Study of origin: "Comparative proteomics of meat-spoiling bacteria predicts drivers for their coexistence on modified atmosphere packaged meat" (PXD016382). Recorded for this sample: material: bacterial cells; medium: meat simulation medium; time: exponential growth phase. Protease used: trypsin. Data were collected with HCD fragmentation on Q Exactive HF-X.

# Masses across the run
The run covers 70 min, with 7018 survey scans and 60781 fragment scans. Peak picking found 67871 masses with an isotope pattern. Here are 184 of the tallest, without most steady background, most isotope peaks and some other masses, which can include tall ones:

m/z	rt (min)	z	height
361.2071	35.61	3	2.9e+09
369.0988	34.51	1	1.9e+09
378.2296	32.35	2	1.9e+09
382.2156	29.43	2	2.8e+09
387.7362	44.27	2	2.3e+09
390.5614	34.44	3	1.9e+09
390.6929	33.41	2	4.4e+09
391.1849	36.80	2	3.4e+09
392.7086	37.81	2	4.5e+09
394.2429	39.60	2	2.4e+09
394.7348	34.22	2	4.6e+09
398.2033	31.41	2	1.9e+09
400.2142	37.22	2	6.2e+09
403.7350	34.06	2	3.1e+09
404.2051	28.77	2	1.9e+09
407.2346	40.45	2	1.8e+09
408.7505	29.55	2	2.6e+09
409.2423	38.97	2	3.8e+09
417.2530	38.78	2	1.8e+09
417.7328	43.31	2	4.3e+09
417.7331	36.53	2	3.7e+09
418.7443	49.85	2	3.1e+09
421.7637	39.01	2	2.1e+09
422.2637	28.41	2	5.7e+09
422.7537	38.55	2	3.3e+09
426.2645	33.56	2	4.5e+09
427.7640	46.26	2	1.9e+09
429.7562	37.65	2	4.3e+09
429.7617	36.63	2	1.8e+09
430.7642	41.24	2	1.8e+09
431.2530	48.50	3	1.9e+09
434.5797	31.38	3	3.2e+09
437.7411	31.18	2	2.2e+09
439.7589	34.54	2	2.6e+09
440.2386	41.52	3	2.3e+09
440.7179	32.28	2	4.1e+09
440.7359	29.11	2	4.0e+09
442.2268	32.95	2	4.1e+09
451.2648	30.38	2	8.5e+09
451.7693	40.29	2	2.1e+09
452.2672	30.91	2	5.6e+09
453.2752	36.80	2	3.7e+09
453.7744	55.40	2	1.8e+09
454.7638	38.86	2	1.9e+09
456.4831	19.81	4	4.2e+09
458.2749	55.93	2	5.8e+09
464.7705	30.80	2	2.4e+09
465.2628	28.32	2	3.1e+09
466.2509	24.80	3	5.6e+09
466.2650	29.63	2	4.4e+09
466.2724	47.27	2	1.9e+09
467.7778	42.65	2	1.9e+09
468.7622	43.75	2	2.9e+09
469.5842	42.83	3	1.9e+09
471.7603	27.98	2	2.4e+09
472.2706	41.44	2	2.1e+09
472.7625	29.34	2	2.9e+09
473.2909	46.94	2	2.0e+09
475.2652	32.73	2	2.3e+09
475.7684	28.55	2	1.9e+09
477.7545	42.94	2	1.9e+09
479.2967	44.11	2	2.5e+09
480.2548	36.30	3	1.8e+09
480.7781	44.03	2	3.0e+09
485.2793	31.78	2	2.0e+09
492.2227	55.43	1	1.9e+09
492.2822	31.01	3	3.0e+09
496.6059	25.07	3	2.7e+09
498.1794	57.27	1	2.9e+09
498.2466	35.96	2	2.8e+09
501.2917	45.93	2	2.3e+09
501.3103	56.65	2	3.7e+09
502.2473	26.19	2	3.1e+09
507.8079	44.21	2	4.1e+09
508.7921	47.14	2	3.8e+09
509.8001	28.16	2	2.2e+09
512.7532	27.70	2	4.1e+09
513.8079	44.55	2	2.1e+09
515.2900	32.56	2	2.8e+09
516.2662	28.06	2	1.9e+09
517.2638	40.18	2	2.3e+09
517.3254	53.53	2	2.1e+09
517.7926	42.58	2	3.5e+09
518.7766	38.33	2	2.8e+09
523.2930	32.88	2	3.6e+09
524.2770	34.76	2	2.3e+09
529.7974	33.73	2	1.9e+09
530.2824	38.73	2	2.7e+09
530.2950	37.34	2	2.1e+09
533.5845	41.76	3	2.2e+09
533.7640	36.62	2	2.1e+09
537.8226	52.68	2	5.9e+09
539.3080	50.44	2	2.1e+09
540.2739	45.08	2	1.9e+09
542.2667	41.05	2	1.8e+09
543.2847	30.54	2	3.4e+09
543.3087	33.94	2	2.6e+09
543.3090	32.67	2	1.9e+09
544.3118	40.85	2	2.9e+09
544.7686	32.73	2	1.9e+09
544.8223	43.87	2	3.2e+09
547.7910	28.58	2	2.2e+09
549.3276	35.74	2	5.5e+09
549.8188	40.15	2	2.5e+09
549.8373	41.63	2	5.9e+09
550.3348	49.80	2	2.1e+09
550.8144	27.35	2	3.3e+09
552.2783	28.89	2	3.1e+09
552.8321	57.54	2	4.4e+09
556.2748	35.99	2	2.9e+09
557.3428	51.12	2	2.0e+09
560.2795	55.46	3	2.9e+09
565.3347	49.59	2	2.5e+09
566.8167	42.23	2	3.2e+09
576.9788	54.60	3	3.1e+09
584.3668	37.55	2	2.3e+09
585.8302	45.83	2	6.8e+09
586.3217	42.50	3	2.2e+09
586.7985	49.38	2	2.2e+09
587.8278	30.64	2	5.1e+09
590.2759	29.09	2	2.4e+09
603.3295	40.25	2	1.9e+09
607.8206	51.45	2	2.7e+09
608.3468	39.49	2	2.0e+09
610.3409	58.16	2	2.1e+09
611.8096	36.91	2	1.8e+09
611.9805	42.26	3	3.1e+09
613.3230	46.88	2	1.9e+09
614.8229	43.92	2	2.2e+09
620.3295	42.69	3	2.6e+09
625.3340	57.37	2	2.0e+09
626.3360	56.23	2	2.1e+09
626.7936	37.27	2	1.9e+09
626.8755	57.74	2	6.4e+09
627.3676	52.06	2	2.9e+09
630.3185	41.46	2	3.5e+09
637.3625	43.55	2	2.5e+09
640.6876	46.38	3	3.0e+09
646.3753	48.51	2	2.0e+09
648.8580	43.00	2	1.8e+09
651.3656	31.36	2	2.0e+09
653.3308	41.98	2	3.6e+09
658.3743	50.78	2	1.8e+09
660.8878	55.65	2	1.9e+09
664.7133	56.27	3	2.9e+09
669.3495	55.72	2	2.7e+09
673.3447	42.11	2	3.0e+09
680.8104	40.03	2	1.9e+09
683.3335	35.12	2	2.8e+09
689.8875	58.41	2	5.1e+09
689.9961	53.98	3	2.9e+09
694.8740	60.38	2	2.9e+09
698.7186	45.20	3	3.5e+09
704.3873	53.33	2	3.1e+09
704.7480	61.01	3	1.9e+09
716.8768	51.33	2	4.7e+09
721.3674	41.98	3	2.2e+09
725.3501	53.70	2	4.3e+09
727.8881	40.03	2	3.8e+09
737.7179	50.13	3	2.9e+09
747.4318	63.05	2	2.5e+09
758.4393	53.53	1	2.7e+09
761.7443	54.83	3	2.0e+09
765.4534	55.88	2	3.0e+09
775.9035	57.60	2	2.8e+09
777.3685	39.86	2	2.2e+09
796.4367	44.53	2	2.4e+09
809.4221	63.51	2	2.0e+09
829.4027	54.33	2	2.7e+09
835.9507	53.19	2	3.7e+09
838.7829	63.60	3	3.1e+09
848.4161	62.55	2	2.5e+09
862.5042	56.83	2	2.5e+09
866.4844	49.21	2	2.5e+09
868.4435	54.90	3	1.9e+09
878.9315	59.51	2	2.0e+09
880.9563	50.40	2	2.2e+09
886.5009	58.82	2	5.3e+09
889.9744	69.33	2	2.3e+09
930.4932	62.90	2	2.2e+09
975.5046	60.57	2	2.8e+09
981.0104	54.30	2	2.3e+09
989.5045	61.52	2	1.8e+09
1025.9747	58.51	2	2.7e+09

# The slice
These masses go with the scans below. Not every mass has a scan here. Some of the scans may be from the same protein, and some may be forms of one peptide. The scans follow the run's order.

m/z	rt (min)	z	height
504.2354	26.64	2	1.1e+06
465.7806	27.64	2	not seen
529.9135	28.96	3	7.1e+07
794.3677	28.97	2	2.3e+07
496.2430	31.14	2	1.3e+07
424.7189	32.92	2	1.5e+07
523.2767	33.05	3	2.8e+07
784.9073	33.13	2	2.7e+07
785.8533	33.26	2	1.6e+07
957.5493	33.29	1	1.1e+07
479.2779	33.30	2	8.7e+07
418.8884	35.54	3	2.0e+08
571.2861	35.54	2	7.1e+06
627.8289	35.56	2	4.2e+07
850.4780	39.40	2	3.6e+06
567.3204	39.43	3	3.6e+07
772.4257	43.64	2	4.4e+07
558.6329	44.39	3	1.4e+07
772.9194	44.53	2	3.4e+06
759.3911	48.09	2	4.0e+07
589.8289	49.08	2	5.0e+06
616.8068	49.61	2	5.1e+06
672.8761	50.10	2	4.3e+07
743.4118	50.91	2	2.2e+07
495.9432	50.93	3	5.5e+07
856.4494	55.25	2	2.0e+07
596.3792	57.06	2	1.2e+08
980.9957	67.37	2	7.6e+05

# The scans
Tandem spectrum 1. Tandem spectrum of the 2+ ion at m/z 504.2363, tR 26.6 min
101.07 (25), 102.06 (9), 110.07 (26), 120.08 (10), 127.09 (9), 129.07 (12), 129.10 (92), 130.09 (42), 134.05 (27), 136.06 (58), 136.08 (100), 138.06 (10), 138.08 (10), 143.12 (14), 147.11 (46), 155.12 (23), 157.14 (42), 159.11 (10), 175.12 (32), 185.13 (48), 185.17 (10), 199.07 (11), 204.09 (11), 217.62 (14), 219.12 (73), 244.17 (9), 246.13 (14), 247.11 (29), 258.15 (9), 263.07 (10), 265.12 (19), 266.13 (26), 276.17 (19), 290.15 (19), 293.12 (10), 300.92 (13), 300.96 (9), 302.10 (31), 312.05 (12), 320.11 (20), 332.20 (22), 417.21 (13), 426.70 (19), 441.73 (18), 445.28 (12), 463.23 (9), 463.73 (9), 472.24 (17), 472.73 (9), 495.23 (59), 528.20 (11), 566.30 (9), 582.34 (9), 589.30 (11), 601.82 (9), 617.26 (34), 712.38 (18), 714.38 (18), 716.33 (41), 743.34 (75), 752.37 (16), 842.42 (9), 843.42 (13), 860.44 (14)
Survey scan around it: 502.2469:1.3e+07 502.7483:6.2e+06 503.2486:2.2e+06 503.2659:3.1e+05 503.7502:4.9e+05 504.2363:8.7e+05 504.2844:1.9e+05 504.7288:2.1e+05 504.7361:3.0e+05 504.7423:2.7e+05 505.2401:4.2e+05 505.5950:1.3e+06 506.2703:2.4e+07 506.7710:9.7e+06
Putative peptide: M[+15.9949]DYHIGQK
Posterior probability: 0.90
Alternatives: nothing close
Protein: S1 RNA-binding domain-containing protein (KII88_01560, A0AB35FY29)
Explained peaks: imm Q 101.07; imm H 110.07; y1-18 129.10; y1-17 130.09; imm Y 136.08; y1 147.11; b2-64 199.07; y2-17 258.15; b2 263.07; y3 332.20; y4 445.28; prec-64^2 472.24; prec-18^2 495.23; y5 582.34; y7-18 842.42; y7-17 843.42; y7 860.44

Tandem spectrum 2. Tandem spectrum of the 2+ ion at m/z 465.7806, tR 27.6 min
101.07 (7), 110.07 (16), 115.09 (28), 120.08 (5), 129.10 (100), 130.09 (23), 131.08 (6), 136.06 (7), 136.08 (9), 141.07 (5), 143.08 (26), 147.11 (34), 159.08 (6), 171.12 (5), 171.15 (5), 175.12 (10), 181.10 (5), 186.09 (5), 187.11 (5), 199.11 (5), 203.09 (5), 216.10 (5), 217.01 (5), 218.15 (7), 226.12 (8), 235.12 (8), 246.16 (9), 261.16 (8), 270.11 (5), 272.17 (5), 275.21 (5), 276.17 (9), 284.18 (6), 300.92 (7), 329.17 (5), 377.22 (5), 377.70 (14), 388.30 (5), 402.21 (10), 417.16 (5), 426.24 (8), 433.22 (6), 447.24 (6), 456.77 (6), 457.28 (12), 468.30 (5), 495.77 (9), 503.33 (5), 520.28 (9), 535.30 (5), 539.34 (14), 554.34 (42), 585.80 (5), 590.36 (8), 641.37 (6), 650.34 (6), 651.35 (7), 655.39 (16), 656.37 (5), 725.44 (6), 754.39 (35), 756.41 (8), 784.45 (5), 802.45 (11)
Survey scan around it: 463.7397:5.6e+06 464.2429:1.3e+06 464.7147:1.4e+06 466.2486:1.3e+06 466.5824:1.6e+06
Putative peptide: KFTPPVNK
Posterior probability: 0.99
Alternatives: nothing close
Protein: 2-dehydropantoate 2-reductase (KII88_08595, A0AB35G0R7)
Explained peaks: imm F 120.08; y1-18 129.10; y1-17 130.09; y1 147.11; y2 261.16; b2 276.17; b3 377.22; prec-18^2 456.77; y4 457.28; y5 554.34; y6 655.39; b7 784.45; y7 802.45

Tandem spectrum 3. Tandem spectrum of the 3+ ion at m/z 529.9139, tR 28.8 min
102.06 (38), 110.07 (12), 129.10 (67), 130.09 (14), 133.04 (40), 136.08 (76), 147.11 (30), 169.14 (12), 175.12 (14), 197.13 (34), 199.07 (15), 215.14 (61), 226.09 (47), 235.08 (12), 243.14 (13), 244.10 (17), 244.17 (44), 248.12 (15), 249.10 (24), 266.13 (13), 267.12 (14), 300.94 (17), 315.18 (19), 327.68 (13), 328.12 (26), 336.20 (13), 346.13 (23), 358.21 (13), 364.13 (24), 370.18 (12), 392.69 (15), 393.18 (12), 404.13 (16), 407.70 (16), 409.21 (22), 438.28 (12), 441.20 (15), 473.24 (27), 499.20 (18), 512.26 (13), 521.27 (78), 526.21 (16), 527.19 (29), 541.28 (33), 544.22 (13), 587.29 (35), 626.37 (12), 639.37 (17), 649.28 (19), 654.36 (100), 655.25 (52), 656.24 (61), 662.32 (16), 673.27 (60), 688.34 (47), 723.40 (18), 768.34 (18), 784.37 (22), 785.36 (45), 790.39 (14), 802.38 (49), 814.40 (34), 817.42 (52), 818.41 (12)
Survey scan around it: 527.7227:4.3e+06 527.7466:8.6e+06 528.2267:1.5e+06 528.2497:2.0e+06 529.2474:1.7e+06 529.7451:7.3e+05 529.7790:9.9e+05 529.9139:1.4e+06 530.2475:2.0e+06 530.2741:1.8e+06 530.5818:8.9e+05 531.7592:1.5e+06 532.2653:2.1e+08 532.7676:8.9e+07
Putative peptide: QHDYEINTNDNPK
Posterior probability: 0.99
Alternatives: nothing close
Protein: D-3-phosphoglycerate dehydrogenase (KII88_03670, A0AB35FYQ2)
Explained peaks: imm E 102.06; imm H 110.07; y1-18 129.10; y1-17 130.09; imm Y 136.08; y1 147.11; internal-EI-28 215.14; internal-EI 243.14; y2 244.17; b2-18 248.12; b2-17 249.10; b2 266.13; y3 358.21; b3-17 364.13; y7-18^2 392.69; y7-17^2 393.18; y4 473.24; b4-18 526.21; b4-17 527.19; b4 544.22; y5 587.29; b5-18 655.25; b5-17 656.24; b5 673.27; y6 688.34; b6-18 768.34; y7-18 784.37; y7-17 785.36; y7 802.38

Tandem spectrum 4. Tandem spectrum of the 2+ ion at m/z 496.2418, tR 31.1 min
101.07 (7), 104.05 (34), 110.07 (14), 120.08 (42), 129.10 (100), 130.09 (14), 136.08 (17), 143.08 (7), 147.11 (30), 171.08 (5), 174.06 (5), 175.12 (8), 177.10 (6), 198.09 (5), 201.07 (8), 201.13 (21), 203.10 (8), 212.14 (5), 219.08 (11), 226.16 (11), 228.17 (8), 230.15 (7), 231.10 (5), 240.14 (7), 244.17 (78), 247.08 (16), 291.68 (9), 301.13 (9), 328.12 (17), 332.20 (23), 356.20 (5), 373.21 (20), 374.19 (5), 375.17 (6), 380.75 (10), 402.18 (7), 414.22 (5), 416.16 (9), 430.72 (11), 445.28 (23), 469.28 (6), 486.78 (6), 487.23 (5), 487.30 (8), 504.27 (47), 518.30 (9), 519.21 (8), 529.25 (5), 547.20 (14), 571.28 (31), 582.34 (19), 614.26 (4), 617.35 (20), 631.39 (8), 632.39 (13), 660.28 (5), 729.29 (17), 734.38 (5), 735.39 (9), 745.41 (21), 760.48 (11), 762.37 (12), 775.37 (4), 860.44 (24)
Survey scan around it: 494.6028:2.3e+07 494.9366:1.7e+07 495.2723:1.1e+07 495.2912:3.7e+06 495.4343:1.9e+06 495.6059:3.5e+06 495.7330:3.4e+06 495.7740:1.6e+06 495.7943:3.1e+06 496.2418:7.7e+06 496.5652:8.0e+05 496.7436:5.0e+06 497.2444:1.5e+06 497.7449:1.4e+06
Against scan 1, the neutral mass is about 15.99 Da lighter. The peaks in common include that scan's y1, y3, y4, y5 and y7. Moved by the same mass: that scan's b2 to 247.08.
Putative peptide: MDYHIGQK
Posterior probability: 0.99
Alternatives: nothing close
Protein: S1 RNA-binding domain-containing protein (KII88_01560, A0AB35FY29)
Explained peaks: imm Q 101.07; imm M 104.05; imm H 110.07; y1-18 129.10; y1-17 130.09; imm Y 136.08; y1 147.11; a2 219.08; b2 247.08; y5^2 291.68; y3 332.20; y6^2 373.21; internal-YHI 414.22; internal-DYH 416.16; y7^2 430.72; y4 445.28; a4 519.21; internal-DYHI 529.25; b4 547.20; y5 582.34; b5 660.28; y6 745.41; y7 860.44

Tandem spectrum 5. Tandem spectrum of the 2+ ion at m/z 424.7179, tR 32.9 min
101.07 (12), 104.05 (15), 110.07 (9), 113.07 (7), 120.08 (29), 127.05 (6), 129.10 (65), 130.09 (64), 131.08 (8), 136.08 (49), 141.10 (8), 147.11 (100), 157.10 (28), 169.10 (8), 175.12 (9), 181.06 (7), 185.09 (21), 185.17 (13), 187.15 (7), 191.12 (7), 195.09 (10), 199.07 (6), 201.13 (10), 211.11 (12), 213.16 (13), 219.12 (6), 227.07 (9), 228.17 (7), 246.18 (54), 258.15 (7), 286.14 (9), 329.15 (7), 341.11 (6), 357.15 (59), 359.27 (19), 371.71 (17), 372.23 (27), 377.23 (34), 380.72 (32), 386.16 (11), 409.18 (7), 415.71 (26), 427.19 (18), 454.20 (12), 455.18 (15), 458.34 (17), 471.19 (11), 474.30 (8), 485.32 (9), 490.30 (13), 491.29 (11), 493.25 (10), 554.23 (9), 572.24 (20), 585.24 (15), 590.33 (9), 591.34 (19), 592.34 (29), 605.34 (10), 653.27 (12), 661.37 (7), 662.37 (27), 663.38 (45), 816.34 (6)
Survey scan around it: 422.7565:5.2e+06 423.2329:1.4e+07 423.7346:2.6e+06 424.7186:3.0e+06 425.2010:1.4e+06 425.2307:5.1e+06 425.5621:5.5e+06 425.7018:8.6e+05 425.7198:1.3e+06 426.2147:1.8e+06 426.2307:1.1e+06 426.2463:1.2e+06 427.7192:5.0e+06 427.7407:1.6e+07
Putative peptide: QDDIMVK
Posterior probability: 0.99
Alternatives: nothing close
Protein: S1 RNA-binding domain-containing protein (KII88_01560, A0AB35FY29)
Explained peaks: a1 101.07; imm M 104.05; y1-18 129.10; y1-17 130.09; y1 147.11; b2-17 227.07; y2-18 228.17; y2 246.18; b3-18 341.11; y3 377.23; prec-18^2 415.71; b4-18 454.20; b4-17 455.18; b5-18 585.24; y5 605.34
Probably mixed in: GTGHGDQYVIVK/3 at m/z 425.23, with y3 359.27; y4 458.34; b7 653.27; b8 816.34

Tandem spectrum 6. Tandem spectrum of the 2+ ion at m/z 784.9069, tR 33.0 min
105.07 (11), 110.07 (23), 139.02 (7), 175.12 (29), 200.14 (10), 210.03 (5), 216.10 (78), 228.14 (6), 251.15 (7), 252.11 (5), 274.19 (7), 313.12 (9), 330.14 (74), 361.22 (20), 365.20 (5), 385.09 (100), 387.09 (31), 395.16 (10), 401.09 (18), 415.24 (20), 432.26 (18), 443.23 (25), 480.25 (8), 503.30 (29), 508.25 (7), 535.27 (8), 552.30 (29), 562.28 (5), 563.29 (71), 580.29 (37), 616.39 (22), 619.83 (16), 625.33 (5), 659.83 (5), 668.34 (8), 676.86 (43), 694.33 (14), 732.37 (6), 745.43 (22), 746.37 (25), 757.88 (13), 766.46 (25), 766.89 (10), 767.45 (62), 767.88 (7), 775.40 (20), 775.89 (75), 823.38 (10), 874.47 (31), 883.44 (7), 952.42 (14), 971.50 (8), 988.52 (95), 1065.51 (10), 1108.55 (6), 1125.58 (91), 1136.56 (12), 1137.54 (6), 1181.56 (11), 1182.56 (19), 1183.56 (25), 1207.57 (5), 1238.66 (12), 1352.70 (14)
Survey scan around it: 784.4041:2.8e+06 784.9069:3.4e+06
Putative peptide: SQNLHNEEIAASVR picked at isotope +1
Posterior probability: 0.99
Alternatives: nothing close
Protein: D-3-phosphoglycerate dehydrogenase (KII88_03670, A0AB35FYQ2)
Explained peaks: imm H 110.07; y1 175.12; internal-NL-28 200.14; b2 216.10; internal-NL 228.14; internal-LH 251.15; internal-HN 252.11; y2 274.19; b3-17 313.12; b3 330.14; y3 361.22; internal-NLH 365.20; y4-17 415.24; y4 432.26; b4 443.23; y5 503.30; a5 552.30; b5-18 562.28; y10^2 563.29; b5 580.29; y6 616.39; y11^2 619.83; y12-17^2 668.34; y12^2 676.86; b6 694.33; y13-17^2 732.37; y7 745.43; prec-18^2 775.40; prec-17^2 775.89; b7 823.38; y8 874.47; b8 952.42; y9-17 971.50; y9 988.52; b9 1065.51; y10-17 1108.55; y10 1125.58; b10 1136.56; y11 1238.66; y12 1352.70

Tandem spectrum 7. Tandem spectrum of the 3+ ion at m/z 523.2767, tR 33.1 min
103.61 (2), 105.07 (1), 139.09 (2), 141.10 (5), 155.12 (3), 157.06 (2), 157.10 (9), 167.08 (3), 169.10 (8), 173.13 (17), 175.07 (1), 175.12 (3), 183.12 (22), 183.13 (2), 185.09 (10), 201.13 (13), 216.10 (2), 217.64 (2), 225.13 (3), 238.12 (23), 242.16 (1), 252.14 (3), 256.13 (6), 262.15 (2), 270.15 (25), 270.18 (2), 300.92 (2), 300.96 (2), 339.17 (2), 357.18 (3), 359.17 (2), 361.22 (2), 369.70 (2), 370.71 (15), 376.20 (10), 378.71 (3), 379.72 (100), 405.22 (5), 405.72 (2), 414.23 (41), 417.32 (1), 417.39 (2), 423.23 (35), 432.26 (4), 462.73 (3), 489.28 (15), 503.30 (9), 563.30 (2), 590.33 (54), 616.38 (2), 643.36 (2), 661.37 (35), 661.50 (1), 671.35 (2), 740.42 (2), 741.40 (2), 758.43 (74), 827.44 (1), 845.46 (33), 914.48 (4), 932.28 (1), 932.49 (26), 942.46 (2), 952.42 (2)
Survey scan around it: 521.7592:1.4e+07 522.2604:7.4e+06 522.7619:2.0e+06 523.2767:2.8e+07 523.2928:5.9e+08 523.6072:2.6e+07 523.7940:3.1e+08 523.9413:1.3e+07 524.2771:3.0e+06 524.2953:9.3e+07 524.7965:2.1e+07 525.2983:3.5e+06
Putative peptide: SQNLHNEEIAASVR
Posterior probability: 0.90
Alternatives: nothing close
Protein: D-3-phosphoglycerate dehydrogenase (KII88_03670, A0AB35FYQ2)
Explained peaks: y1 175.12; b2 216.10; y3 361.22; y4 432.26; y5 503.30; y10^2 563.30; y6 616.38; b8 952.42
Probably mixed in: LSSPATLNSR/2 at m/z 523.29, with b2 201.13; y2 262.15; y3 376.20; y4 489.28; y5 590.33; y6 661.37; y7 758.43; y8 845.46; y9 932.49

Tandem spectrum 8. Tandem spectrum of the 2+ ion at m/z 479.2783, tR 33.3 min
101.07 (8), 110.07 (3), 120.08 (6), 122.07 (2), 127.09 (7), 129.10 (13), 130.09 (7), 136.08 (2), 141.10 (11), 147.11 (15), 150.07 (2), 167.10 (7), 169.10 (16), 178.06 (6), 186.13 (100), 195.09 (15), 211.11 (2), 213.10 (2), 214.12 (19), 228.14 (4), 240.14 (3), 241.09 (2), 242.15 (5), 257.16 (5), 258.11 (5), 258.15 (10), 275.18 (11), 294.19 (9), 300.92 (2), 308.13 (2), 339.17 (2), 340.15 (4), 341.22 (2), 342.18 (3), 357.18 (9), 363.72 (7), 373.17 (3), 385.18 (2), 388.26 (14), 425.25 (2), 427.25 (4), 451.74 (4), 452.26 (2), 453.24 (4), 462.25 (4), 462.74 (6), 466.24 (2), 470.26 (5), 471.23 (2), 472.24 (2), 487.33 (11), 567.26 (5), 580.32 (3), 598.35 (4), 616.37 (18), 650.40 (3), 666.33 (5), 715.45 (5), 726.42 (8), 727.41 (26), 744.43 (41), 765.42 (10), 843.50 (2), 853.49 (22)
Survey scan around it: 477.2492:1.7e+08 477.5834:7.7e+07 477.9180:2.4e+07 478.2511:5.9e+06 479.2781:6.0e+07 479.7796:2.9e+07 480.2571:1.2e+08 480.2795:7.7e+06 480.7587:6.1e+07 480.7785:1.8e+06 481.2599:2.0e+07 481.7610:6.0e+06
Putative peptide: NVQEVLQK
Posterior probability: 0.99
Alternatives: nothing close
Protein: D-3-phosphoglycerate dehydrogenase (KII88_03670, A0AB35FYQ2)
Explained peaks: imm Q 101.07; y1-18 129.10; y1-17 130.09; y1 147.11; a2 186.13; b2 214.12; internal-VQ 228.14; internal-LQ 242.15; y2-18 257.16; internal-QE 258.11; y2-17 258.15; y2 275.18; internal-VQE-18 339.17; internal-VLQ 341.22; internal-VQE 357.18; y6-18^2 363.72; y3 388.26; internal-QEVL 470.26; b4 471.23; y4 487.33; y5 616.37; y6-18 726.42; y6-17 727.41; y6 744.43; y7 843.50

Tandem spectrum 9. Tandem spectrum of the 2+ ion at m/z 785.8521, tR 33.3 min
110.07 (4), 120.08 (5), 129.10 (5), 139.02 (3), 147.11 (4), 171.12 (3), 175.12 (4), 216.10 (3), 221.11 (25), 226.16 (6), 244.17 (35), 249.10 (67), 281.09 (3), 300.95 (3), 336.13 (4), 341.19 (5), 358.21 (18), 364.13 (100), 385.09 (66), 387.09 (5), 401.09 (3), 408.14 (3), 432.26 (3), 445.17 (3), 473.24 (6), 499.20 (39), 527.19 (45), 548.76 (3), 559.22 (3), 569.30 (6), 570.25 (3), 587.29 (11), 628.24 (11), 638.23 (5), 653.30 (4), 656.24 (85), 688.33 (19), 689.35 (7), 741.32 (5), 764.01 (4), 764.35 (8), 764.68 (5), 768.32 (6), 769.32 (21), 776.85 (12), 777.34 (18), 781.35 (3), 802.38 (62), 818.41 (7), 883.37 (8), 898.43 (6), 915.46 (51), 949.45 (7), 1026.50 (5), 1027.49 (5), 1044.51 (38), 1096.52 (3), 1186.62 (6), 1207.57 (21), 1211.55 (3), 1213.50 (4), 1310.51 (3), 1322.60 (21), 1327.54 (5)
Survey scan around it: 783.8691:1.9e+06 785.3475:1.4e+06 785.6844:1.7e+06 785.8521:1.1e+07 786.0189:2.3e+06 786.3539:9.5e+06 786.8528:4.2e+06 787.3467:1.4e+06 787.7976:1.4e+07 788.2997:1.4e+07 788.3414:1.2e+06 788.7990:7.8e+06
Compared with scan 3, this peptide measures about 17.03 Da lighter. Shared peaks include that scan's y1, y2, y3, y4, y5, y6 and y7. Moved by the same mass: that scan's b2 to 249.10, b4 to 527.19, b5 to 656.24.
Putative peptide: [-17.0265]-QHDYEINTNDNPK
Posterior probability: 0.99
Alternatives: nothing close
Protein: D-3-phosphoglycerate dehydrogenase (KII88_03670, A0AB35FYQ2)
Explained peaks: imm H 110.07; y1-18 129.10; y1 147.11; internal-NT 216.10; a2 221.11; y2-18 226.16; y2 244.17; b2 249.10; a3 336.13; y3-17 341.19; y3 358.21; b3 364.13; internal-DYE 408.14; internal-NTND 445.17; y4 473.24; a4 499.20; b4 527.19; y5 587.29; a5 628.24; b5-18 638.23; y11-17^2 653.30; b5 656.24; y6 688.33; a6 741.32; b6 769.32; prec-18^2 776.85; prec-17^2 777.34; y7 802.38; b7 883.37; y8-17 898.43; y8 915.46; y9-18 1026.50; y9-17 1027.49; y9 1044.51; y10 1207.57; b10 1213.50; b11-17 1310.51; y11 1322.60; b11 1327.54

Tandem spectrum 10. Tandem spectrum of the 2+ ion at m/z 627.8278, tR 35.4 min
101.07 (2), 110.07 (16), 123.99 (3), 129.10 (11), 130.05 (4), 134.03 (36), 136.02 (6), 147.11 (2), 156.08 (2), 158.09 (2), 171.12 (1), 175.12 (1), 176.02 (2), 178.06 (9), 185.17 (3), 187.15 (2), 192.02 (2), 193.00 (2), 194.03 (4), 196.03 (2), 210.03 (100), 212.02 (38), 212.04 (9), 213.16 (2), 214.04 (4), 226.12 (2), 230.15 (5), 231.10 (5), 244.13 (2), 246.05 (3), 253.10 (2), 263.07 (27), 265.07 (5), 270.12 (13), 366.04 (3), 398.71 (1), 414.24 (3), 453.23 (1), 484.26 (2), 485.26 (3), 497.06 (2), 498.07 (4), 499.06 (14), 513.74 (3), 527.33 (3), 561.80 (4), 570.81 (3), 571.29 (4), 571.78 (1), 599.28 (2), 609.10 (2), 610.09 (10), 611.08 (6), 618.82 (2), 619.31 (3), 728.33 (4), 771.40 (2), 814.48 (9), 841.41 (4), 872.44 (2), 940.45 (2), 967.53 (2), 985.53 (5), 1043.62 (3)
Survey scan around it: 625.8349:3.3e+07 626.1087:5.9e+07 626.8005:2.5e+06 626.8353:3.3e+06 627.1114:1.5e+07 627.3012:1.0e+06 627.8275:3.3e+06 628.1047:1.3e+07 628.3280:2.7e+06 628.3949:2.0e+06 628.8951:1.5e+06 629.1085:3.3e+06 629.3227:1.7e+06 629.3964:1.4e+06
Putative peptide: LGDKLEDTIHN
Posterior probability: 0.99
Alternatives: nothing close
Protein: Uncharacterized protein (C122C_1181, A0ABM9UZN1)
Explained peaks: imm H 110.07; b2 171.12; y2-17 253.10; y2 270.12; b4 414.24; y4 484.26; y8^2 485.26; b5 527.33; b10^2 561.80; y10^2 571.29; y5 599.28; prec-17^2 619.31; y6 728.33; b7 771.40; y7 841.41; b8 872.44; b9-18 967.53; b9 985.53

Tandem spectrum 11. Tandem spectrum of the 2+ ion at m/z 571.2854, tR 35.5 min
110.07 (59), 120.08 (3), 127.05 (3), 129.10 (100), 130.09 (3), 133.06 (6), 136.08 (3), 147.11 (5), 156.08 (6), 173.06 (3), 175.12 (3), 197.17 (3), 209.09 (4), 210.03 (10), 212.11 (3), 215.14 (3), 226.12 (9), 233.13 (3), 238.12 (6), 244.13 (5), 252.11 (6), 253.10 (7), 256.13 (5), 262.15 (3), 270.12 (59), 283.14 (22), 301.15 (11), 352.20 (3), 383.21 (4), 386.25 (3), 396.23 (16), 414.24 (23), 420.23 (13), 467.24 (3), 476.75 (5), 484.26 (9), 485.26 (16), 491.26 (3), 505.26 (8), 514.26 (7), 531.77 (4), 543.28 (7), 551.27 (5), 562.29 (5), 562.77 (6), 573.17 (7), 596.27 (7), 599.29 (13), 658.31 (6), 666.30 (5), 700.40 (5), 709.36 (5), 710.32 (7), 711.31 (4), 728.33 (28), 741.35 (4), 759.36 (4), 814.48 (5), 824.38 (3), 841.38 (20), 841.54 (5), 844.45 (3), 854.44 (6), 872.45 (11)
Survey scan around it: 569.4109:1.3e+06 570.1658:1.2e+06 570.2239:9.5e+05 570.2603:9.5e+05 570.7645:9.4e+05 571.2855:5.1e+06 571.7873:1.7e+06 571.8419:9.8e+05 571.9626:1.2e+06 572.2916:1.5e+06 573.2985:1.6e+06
Compared with scan 10, this peptide measures about 113.08 Da lighter. The two peak together, so the shorter may have broken off the longer in the ion source. Shared peaks include that scan's y2, y4, y5, y6 and y8^2. Shifted by that mass: scan 10's b4 to 301.15 (b3 here), b5 to 414.24 (b4 here), b7 to 658.31 (b6 here), b8 to 759.36 (b7 here), b9 to 872.45 (b8 here).
Putative peptide: GDKLEDTIHN
Posterior probability: 0.99
Alternatives: nothing close
Protein: Uncharacterized protein (C122C_1181, A0ABM9UZN1)
Explained peaks: imm H 110.07; y1 133.06; b2 173.06; internal-TI 215.14; internal-DK 244.13; y2-18 252.11; y2-17 253.10; y2 270.12; b3-18 283.14; b3 301.15; internal-TIH 352.20; y3 383.21; a4 386.25; b4-18 396.23; b4 414.24; y4-17 467.24; y8-17^2 476.75; y4 484.26; y8^2 485.26; b9^2 505.26; b5 543.28; prec-18^2 562.29; prec-17^2 562.77; y5 599.29; b6 658.31; y6-18 710.32; y6-17 711.31; y6 728.33; b7-18 741.35; b7 759.36; y7-17 824.38; a8 844.45; b8-18 854.44; b8 872.45

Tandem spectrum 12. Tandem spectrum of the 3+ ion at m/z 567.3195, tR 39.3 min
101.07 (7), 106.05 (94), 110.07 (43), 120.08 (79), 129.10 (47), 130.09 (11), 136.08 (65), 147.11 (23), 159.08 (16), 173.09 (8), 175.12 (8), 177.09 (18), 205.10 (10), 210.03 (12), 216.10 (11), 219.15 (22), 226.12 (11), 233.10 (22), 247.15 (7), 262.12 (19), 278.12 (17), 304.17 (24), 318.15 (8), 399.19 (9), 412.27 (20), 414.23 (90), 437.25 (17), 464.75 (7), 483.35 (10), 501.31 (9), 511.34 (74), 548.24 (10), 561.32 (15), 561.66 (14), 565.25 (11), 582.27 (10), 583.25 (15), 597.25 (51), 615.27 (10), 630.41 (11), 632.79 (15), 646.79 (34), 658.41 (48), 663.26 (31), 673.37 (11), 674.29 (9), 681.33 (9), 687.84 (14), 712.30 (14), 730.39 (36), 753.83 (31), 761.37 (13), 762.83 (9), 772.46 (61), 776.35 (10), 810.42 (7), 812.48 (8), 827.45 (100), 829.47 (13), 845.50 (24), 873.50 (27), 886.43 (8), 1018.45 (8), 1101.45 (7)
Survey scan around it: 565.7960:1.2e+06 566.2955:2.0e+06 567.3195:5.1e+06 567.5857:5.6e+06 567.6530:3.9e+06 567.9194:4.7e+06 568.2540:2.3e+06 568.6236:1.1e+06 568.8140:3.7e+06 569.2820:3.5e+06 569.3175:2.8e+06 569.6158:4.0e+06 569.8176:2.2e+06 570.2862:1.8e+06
Putative peptide: RGVVVFNTPGGNANAVK
Posterior probability: 0.99
Alternatives: nothing close
Protein: D-3-phosphoglycerate dehydrogenase (KII88_03670, A0AB35FYQ2)
Explained peaks: imm F 120.08; y1-18 129.10; y1-17 130.09; y1 147.11; internal-NT 216.10; internal-VF-28 219.15; internal-VF 247.15; internal-FN 262.12; b4 412.27; y9^2 414.23; b8^2 437.25; y10^2 464.75; a5 483.35; b5 511.34; prec-18^3 561.32; a6 630.41; b6 658.41; y7 673.37; y8 730.39; b7 772.46; y9-17 810.42; y9 827.45; a8 845.50; b8 873.50

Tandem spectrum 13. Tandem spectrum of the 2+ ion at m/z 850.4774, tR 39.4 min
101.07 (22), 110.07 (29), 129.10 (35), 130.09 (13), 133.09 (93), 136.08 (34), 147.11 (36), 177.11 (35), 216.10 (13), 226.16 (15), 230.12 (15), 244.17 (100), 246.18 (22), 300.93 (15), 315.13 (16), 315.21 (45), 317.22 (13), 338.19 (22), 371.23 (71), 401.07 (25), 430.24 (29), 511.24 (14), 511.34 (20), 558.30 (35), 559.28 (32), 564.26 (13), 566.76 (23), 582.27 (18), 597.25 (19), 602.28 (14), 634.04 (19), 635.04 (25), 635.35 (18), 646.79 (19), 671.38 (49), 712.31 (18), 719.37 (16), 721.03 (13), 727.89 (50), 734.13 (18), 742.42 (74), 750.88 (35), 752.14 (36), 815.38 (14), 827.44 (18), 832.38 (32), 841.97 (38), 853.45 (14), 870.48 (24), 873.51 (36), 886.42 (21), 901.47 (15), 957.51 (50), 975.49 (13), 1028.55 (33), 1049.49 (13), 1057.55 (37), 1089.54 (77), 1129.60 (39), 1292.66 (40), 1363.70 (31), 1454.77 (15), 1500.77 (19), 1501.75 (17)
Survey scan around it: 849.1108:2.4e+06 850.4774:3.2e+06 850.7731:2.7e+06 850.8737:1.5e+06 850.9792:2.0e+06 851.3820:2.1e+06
Same neutral mass as scan 12, at another charge and at about the same time. Recurring here: that scan's b5, b8, y1 and y9.
Putative peptide: RGVVVFNTPGGNANAVK
Posterior probability: 0.90
Alternatives: nothing close
Protein: D-3-phosphoglycerate dehydrogenase (KII88_03670, A0AB35FYQ2)
Explained peaks: y1-18 129.10; y1-17 130.09; y1 147.11; y2 246.18; y3 317.22; b5 511.34; b13^2 635.35; b15-17^2 719.37; b15^2 727.89; y9 827.44; prec-17^2 841.97; b8 873.51; b15 1454.77

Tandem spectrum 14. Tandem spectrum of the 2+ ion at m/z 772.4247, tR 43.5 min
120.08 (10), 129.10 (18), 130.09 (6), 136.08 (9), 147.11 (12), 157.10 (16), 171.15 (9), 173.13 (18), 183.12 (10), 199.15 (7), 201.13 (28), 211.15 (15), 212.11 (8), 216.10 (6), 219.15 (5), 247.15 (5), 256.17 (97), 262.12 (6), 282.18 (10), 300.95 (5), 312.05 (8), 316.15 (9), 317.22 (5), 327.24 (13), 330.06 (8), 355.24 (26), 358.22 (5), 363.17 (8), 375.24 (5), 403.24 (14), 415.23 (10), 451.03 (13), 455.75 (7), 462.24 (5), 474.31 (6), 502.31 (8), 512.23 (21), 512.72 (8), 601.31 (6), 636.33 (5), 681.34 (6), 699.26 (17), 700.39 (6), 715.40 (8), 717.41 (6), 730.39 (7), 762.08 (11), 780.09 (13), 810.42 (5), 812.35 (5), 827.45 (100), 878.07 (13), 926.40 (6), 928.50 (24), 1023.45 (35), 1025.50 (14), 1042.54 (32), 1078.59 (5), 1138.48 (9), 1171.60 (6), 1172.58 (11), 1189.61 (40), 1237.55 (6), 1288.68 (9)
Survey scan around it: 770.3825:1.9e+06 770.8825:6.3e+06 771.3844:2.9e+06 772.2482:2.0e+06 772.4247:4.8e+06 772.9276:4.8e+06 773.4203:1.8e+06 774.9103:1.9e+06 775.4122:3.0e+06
Compared with scan 12, the neutral mass is about 156.10 Da lighter. Shared peaks include scan 12's y1, y8 and y9. Shifted by that mass: scan 12's b4 to 256.17 (b3 here), b5 to 355.24 (b4 here), b6 to 502.31 (b5 here).
Putative peptide: GVVVFNTPGGNANAVK
Posterior probability: 0.99
Alternatives: nothing close
Protein: D-3-phosphoglycerate dehydrogenase (KII88_03670, A0AB35FYQ2)
Explained peaks: imm F 120.08; a2 129.10; y1-17 130.09; y1 147.11; b2 157.10; internal-VV-28 171.15; internal-VV 199.15; internal-PGG 212.11; internal-NT 216.10; internal-VF-28 219.15; internal-VF 247.15; b3 256.17; internal-FN 262.12; y3 317.22; a4 327.24; b4 355.24; internal-FNT 363.17; y10-18^2 455.75; internal-VFNT 462.24; a5 474.31; b5 502.31; y13-17^2 636.33; y8 730.39; y9-17 810.42; y9 827.45; b10 928.50; b11 1042.54; y12-18 1171.60; y12-17 1172.58; y12 1189.61; y13 1288.68

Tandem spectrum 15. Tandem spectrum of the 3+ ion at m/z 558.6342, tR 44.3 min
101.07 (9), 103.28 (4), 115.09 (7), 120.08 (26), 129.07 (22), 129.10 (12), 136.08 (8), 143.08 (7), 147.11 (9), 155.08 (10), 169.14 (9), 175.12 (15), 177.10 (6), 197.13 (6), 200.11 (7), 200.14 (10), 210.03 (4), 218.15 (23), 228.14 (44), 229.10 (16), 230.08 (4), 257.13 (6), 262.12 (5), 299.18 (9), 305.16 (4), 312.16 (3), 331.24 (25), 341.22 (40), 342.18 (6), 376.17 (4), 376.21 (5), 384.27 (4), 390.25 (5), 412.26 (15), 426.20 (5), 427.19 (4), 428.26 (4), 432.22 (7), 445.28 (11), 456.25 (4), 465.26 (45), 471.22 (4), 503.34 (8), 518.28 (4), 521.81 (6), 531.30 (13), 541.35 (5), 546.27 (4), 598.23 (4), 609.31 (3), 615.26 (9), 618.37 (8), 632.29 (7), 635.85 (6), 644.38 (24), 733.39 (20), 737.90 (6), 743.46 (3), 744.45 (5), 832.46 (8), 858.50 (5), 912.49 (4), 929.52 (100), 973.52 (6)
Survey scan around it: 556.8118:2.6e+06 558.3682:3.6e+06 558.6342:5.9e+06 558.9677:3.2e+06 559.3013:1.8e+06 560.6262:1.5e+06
Putative peptide: AGAGFNNIPVDDLSKR
Posterior probability: 0.99
Alternatives: nothing close
Protein: D-3-phosphoglycerate dehydrogenase (KII88_03670, A0AB35FYQ2)
Explained peaks: a2 101.07; imm F 120.08; b2 129.07; internal-PV-28 169.14; y1 175.12; internal-PV 197.13; b3 200.11; internal-NI-28 200.14; internal-NI 228.14; internal-NN 229.10; b4 257.13; internal-FN 262.12; internal-PVD 312.16; internal-NNI 342.18; internal-FNN 376.17; y3 390.25; y8-18^2 456.25; y8^2 465.26; y4 503.34; y9^2 521.81; b7-17 615.26; y5 618.37; b7 632.29; y11^2 635.85; y6 733.39; y13^2 737.90; y7 832.46; y8-17 912.49; y8 929.52

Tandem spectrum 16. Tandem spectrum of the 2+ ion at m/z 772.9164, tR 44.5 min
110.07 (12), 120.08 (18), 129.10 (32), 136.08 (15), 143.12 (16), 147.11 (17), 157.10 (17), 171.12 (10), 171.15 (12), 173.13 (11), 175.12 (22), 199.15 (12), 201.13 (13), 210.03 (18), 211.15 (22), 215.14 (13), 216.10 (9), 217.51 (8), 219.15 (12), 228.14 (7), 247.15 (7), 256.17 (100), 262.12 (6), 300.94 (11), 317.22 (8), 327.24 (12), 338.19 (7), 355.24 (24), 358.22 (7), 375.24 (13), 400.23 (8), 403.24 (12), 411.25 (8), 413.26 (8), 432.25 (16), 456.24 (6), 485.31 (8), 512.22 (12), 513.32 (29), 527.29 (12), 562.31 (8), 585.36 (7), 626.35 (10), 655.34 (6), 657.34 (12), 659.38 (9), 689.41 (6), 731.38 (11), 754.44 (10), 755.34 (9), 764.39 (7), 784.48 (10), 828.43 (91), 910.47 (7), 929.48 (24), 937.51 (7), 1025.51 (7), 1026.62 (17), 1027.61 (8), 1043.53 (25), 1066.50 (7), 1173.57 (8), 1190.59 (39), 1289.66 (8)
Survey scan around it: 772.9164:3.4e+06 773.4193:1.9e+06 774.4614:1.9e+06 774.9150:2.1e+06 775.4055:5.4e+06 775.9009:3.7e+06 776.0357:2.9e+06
Relative to scan 14, the neutral mass is about 0.98 Da heavier. The peaks in common include that scan's b2, b3, b4, y1 and y3. Shifted by that mass: that scan's y8 to 731.38, y9 to 828.43, y12 to 1190.59, y13 to 1289.66.
Putative peptide: GVVVFNTPGGNAN[+0.9840]AVK
Posterior probability: 0.85
Alternatives: GVVVFNTPGGN[+0.9840]ANAVK, 0.10
These differ only in where the modification sits.
Protein: D-3-phosphoglycerate dehydrogenase (KII88_03670, A0AB35FYQ2)
Explained peaks for the leading candidate: imm F 120.08; a2 129.10; internal-AV-28 143.12; y1 147.11; b2 157.10; internal-AV 171.12; internal-VV-28 171.15; internal-VV 199.15; internal-NT 216.10; internal-VF-28 219.15; internal-VF 247.15; b3 256.17; internal-FN 262.12; y3 317.22; a4 327.24; b4 355.24; y4 432.25; y10-18^2 456.24; internal-PGGNAN[+0.9840] 512.22; y7-17 657.34; y8 731.38; y9 828.43; y10 929.48; y11 1043.53; y12-17 1173.57; y12 1190.59; y13 1289.66

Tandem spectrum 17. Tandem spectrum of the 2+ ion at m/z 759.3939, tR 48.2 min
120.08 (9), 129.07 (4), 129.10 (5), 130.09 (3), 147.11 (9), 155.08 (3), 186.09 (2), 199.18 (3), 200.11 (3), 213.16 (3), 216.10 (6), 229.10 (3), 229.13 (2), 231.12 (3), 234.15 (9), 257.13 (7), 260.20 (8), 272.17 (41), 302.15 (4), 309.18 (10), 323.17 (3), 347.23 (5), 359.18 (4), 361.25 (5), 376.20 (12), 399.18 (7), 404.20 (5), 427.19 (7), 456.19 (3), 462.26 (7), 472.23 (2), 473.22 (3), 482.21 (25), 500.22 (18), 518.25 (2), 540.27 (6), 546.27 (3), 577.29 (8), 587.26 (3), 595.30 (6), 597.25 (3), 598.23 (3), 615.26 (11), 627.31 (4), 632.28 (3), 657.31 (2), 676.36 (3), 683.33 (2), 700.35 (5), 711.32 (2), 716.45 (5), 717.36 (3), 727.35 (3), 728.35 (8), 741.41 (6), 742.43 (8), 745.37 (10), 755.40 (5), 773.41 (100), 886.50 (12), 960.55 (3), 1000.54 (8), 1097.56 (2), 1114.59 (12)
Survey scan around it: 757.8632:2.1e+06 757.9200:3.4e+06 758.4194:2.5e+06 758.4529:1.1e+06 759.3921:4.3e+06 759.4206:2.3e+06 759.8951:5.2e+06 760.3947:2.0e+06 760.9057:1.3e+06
Compared with scan 15, this peptide measures about 156.11 Da lighter. Recurring here: that scan's b2, b3, b4 and b7. Moved by the same mass: that scan's y3 to 234.15 (y2 here), y4 to 347.23 (y3 here), y5 to 462.26 (y4 here), y6 to 577.29 (y5 here), y7 to 676.36 (y6 here).
Putative peptide: AGAGFNNIPVDDLSK
Posterior probability: 0.99
Alternatives: nothing close
Protein: D-3-phosphoglycerate dehydrogenase (KII88_03670, A0AB35FYQ2)
Explained peaks: imm F 120.08; b2 129.07; y1-18 129.10; y1-17 130.09; y1 147.11; internal-GAG 186.09; b3 200.11; internal-NN 229.10; a4 229.13; y2 234.15; b4 257.13; y3 347.23; a5 376.20; b5 404.20; internal-PVDD 427.19; y4 462.26; b6 518.25; internal-PVDDL 540.27; y5 577.29; b7-17 615.26; internal-PVDDLS 627.31; b7 632.28; y6 676.36; b8-18 727.35; b8-17 728.35; b8 745.37; y7-18 755.40; y7 773.41; y8 886.50; y9 1000.54; y10-17 1097.56; y10 1114.59

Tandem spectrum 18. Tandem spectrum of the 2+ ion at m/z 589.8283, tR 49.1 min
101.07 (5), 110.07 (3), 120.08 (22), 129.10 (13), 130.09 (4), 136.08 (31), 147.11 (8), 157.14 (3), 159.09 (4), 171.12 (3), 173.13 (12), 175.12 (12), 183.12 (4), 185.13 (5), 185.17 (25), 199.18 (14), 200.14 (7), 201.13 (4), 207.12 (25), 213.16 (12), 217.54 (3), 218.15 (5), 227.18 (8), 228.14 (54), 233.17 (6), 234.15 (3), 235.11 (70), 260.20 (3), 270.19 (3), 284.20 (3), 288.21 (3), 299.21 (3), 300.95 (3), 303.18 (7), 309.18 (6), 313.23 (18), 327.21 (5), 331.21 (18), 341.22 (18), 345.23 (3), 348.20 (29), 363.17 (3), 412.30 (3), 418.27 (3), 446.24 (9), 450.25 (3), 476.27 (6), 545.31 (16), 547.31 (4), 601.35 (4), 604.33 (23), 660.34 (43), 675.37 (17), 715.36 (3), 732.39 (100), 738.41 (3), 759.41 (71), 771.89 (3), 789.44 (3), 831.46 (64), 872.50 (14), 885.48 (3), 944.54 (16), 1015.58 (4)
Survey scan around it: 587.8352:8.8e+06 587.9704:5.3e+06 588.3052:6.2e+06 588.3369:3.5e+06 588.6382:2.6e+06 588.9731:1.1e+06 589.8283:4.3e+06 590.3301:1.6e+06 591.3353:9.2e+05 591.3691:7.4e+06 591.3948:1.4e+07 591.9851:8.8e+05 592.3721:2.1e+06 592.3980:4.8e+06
Putative peptide: YAIVGAGAMGLR
Posterior probability: 0.99
Alternatives: nothing close
Protein: 2-dehydropantoate 2-reductase (KII88_08595, A0AB35G0R7)
Explained peaks: imm Y 136.08; internal-AI-28 157.14; internal-GL 171.12; y1 175.12; internal-AI 185.13; internal-IV-28 185.17; a2 207.12; internal-IV 213.16; internal-VGA 228.14; b2 235.11; internal-IVG 270.19; internal-AIV 284.20; y2 288.21; internal-AIVG 341.22; y3 345.23; b3 348.20; y4 476.27; y5 547.31; y6 604.33; y7 675.37; y8-17 715.36; y8 732.39; y9 831.46; y10 944.54; y11 1015.58

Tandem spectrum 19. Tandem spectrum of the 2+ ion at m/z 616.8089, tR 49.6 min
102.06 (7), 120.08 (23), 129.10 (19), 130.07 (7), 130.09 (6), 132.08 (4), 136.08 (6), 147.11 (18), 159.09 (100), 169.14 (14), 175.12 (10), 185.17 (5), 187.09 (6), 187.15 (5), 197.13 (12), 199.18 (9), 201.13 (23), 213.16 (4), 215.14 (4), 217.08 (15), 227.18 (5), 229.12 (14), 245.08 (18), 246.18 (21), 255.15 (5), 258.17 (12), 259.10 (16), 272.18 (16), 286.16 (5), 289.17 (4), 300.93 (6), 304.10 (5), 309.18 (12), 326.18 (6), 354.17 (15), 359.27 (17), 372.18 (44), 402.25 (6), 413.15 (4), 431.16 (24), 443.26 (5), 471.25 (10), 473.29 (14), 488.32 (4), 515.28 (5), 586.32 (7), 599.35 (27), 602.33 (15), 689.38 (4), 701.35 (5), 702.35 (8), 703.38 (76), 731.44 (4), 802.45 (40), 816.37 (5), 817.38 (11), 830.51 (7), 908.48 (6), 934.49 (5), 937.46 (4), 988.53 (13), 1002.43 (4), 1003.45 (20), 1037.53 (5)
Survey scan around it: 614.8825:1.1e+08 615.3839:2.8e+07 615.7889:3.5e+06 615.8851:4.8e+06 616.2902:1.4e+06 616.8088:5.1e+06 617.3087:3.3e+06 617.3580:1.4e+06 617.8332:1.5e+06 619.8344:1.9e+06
Putative peptide: DEWVTEALNR
Posterior probability: 0.99
Alternatives: nothing close
Protein: S1 RNA-binding domain-containing protein (KII88_01560, A0AB35FY29)
Explained peaks: imm E 102.06; imm W 159.09; y1 175.12; a2 217.08; b2 245.08; y2 289.17; y3 402.25; b3-18 413.15; b3 431.16; y4 473.29; y5 602.33; y6 703.38; y7 802.45; y8 988.53
Probably mixed in: VEWDDAGWPR/2 at m/z 615.79, with b2 229.12; y2 272.18; y4 515.28; y5 586.32; y6 701.35; y7 816.37

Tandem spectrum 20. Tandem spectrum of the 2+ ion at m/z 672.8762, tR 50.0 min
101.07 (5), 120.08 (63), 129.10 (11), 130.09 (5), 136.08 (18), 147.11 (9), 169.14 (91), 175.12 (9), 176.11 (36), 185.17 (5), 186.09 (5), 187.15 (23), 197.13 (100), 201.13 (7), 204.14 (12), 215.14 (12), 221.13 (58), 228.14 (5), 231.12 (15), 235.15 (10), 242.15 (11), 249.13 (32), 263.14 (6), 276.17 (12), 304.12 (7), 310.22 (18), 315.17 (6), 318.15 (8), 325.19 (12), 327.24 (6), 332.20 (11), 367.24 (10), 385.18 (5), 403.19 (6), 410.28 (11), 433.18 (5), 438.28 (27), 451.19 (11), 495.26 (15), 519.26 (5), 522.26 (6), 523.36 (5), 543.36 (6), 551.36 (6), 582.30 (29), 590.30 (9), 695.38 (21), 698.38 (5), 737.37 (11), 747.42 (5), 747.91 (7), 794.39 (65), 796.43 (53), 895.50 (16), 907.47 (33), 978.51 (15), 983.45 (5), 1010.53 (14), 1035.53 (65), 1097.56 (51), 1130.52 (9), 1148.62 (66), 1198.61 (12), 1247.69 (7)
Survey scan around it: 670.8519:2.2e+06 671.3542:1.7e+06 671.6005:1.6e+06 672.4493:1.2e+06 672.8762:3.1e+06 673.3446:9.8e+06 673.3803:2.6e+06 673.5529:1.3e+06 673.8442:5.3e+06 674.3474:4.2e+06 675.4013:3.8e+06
Putative peptide: PVIGAIGFANETR
Posterior probability: 0.99
Alternatives: nothing close
Protein: D-3-phosphoglycerate dehydrogenase (KII88_03670, A0AB35FYQ2)
Explained peaks: imm F 120.08; a2 169.14; y1 175.12; b2 197.13; internal-IGA 242.15; y2 276.17; b3 310.22; b4 367.24; a5 410.28; b5 438.28; y4 519.26; a6 523.36; b6 551.36; y5 590.30; y6 737.37; y7 794.39; y8 907.47; y9 978.51; y10 1035.53; y11 1148.62; y12 1247.69

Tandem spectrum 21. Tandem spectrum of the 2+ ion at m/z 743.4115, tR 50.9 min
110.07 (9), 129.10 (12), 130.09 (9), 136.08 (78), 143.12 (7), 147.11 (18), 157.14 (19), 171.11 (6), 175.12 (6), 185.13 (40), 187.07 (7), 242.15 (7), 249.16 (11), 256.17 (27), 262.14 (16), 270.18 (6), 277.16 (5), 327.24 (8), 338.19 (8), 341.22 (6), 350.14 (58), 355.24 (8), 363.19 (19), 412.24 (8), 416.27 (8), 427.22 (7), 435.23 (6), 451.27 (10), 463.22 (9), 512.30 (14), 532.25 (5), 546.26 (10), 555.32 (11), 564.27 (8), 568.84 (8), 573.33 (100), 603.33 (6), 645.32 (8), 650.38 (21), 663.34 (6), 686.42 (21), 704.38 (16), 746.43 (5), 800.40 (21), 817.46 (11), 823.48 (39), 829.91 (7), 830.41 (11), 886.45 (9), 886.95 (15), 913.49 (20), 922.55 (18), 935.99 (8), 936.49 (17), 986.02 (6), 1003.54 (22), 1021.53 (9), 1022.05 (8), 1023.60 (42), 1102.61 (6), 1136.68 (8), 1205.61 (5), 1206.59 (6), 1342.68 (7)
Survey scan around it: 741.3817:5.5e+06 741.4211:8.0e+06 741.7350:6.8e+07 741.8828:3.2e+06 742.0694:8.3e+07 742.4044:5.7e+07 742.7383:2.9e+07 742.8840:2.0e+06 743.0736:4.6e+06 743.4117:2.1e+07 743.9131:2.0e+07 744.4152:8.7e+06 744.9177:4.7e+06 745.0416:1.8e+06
Putative peptide: ADYITVHIPLTDK
Posterior probability: 0.99
Alternatives: nothing close
Protein: D-3-phosphoglycerate dehydrogenase (KII88_03670, A0AB35FYQ2)
Explained peaks: imm H 110.07; y1-18 129.10; y1-17 130.09; imm Y 136.08; y1 147.11; b2 187.07; internal-YI-28 249.16; y2 262.14; internal-YI 277.16; internal-TVH 338.19; b3 350.14; y3 363.19; y7^2 412.24; internal-PLTD 427.22; a4 435.23; internal-ITVH 451.27; b4 463.22; y9^2 512.30; b5-18 546.26; y5-18 555.32; b5 564.27; y10^2 568.84; y5 573.33; y11^2 650.38; b6 663.34; y6 686.42; b7 800.40; y7 823.48; b8 913.49; y8 922.55; y9 1023.60; y10 1136.68

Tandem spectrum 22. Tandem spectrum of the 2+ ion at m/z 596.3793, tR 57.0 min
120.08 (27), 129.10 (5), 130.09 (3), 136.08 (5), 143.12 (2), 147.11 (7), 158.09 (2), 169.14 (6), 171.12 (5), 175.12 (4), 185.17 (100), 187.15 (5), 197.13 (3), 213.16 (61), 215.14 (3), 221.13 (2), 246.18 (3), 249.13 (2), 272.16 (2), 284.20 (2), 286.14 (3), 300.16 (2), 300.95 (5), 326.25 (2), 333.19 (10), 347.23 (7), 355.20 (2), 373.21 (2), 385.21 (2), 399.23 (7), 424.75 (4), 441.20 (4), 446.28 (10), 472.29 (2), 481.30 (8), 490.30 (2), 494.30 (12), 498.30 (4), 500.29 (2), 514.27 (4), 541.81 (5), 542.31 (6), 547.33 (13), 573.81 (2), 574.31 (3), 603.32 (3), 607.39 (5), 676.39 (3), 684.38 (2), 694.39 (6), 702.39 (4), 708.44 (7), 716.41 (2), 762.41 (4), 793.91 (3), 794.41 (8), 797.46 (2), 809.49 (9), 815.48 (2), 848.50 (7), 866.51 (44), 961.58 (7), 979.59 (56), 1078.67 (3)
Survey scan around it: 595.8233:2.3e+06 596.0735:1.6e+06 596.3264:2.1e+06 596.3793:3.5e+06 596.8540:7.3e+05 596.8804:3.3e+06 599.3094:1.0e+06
Putative peptide: LVIGTTIFTVK
Posterior probability: 0.99
Alternatives: nothing close
Protein: Uncharacterized protein (C122C_1181, A0ABM9UZN1)
Explained peaks: imm F 120.08; y1-18 129.10; y1-17 130.09; internal-IG-28 143.12; y1 147.11; internal-IG 171.12; a2 185.17; internal-TI-28 187.15; internal-TI-18 197.13; b2 213.16; internal-TI 215.14; internal-FT-28 221.13; y2 246.18; internal-FT 249.13; internal-IGT 272.16; b3 326.25; y3 347.23; internal-IGTT 373.21; y8-18^2 424.75; y9-18^2 481.30; y9^2 490.30; y4 494.30; y5 607.39; y6 708.44; y7 809.49; y8-18 848.50; y8 866.51; y9-18 961.58; y9 979.59; y10 1078.67

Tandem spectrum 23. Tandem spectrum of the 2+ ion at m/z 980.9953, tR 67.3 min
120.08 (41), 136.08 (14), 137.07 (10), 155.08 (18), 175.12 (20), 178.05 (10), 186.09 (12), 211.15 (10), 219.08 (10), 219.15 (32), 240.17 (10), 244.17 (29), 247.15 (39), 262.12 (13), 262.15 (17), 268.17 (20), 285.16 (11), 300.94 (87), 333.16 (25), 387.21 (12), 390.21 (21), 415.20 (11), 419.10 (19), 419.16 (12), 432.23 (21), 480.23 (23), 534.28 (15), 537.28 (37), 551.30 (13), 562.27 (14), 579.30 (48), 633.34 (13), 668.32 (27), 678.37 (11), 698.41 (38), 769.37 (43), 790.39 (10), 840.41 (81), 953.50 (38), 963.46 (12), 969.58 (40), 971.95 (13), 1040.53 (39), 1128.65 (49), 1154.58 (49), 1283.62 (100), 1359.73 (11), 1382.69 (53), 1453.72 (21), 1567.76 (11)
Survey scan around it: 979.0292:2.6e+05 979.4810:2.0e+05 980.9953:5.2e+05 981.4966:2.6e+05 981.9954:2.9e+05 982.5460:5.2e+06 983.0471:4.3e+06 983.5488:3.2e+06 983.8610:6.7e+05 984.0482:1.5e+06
Putative peptide: VFFNAVENSIATMFQSR
Posterior probability: 0.99
Alternatives: nothing close
Protein: 2-dehydropantoate 2-reductase (KII88_08595, A0AB35G0R7)
Explained peaks: imm F 120.08; y1 175.12; internal-NA 186.09; a2 219.15; b2 247.15; internal-FN 262.12; y2 262.15; internal-NAV 285.16; internal-FNA 333.16; y3 390.21; internal-FNAV 432.23; y4 537.28; a5 551.30; b5-17 562.27; b5 579.30; y5 668.32; b6 678.37; y6 769.37; y7 840.41; y8 953.50; y9 1040.53; y10 1154.58; y11 1283.62; y12 1382.69; y13 1453.72; y14 1567.76

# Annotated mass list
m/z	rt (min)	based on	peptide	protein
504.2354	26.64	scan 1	M[+15.9949]DYHIGQK	S1 RNA-binding domain-containing protein (A0AB35FY29)
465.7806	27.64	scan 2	KFTPPVNK	2-dehydropantoate 2-reductase (A0AB35G0R7)
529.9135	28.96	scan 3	QHDYEINTNDNPK	D-3-phosphoglycerate dehydrogenase (A0AB35FYQ2)
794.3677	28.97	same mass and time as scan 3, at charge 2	QHDYEINTNDNPK	D-3-phosphoglycerate dehydrogenase (A0AB35FYQ2)
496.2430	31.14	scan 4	MDYHIGQK	S1 RNA-binding domain-containing protein (A0AB35FY29)
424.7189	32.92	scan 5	QDDIMVK	S1 RNA-binding domain-containing protein (A0AB35FY29)
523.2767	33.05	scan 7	SQNLHNEEIAASVR	D-3-phosphoglycerate dehydrogenase (A0AB35FYQ2)
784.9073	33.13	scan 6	SQNLHNEEIAASVR picked at isotope +1	D-3-phosphoglycerate dehydrogenase (A0AB35FYQ2)
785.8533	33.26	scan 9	[-17.0265]-QHDYEINTNDNPK	D-3-phosphoglycerate dehydrogenase (A0AB35FYQ2)
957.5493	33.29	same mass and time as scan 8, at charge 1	NVQEVLQK	D-3-phosphoglycerate dehydrogenase (A0AB35FYQ2)
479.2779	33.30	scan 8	NVQEVLQK	D-3-phosphoglycerate dehydrogenase (A0AB35FYQ2)
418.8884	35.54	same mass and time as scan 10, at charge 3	LGDKLEDTIHN	Uncharacterized protein (A0ABM9UZN1)
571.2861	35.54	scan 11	GDKLEDTIHN	Uncharacterized protein (A0ABM9UZN1)
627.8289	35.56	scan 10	LGDKLEDTIHN	Uncharacterized protein (A0ABM9UZN1)
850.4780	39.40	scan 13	RGVVVFNTPGGNANAVK	D-3-phosphoglycerate dehydrogenase (A0AB35FYQ2)
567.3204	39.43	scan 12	RGVVVFNTPGGNANAVK	D-3-phosphoglycerate dehydrogenase (A0AB35FYQ2)
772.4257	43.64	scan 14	GVVVFNTPGGNANAVK	D-3-phosphoglycerate dehydrogenase (A0AB35FYQ2)
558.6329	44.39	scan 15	AGAGFNNIPVDDLSKR	D-3-phosphoglycerate dehydrogenase (A0AB35FYQ2)
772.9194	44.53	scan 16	GVVVFNTPGGNAN[+0.9840]AVK (site uncertain)	D-3-phosphoglycerate dehydrogenase (A0AB35FYQ2)
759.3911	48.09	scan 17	AGAGFNNIPVDDLSK	D-3-phosphoglycerate dehydrogenase (A0AB35FYQ2)
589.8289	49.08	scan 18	YAIVGAGAMGLR	2-dehydropantoate 2-reductase (A0AB35G0R7)
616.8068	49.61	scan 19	DEWVTEALNR	S1 RNA-binding domain-containing protein (A0AB35FY29)
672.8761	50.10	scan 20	PVIGAIGFANETR	D-3-phosphoglycerate dehydrogenase (A0AB35FYQ2)
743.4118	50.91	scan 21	ADYITVHIPLTDK	D-3-phosphoglycerate dehydrogenase (A0AB35FYQ2)
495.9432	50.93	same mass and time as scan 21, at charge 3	ADYITVHIPLTDK	D-3-phosphoglycerate dehydrogenase (A0AB35FYQ2)
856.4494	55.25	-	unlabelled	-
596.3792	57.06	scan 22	LVIGTTIFTVK	Uncharacterized protein (A0ABM9UZN1)
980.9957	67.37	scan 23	VFFNAVENSIATMFQSR	2-dehydropantoate 2-reductase (A0AB35G0R7)

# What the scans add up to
- Scans 1, 4, 5 and 19: 3 peptides of S1 RNA-binding domain-containing protein (KII88_01560, A0AB35FY29). These scans cover residues 1-8, 76-82 and 114-123 of its 126 residues.
- Scans 2, 18 and 23: 3 peptides of 2-dehydropantoate 2-reductase (KII88_08595, A0AB35G0R7). These scans cover residues 3-14, 193-209 and 316-323 of its 331 residues.
- Scans 3, 6, 7, 8, 9, 12, 13, 14, 15, 16, 17, 20 and 21: 9 peptides of D-3-phosphoglycerate dehydrogenase (KII88_03670, A0AB35FYQ2). These scans cover residues 20-32, 38-51, 56-87, 100-112 and 184-204 of its 392 residues.
- Scans 10, 11 and 22: 3 peptides of Uncharacterized protein (C122C_1181, A0ABM9UZN1). These scans cover residues 19-29 and 34-44 of its 44 residues.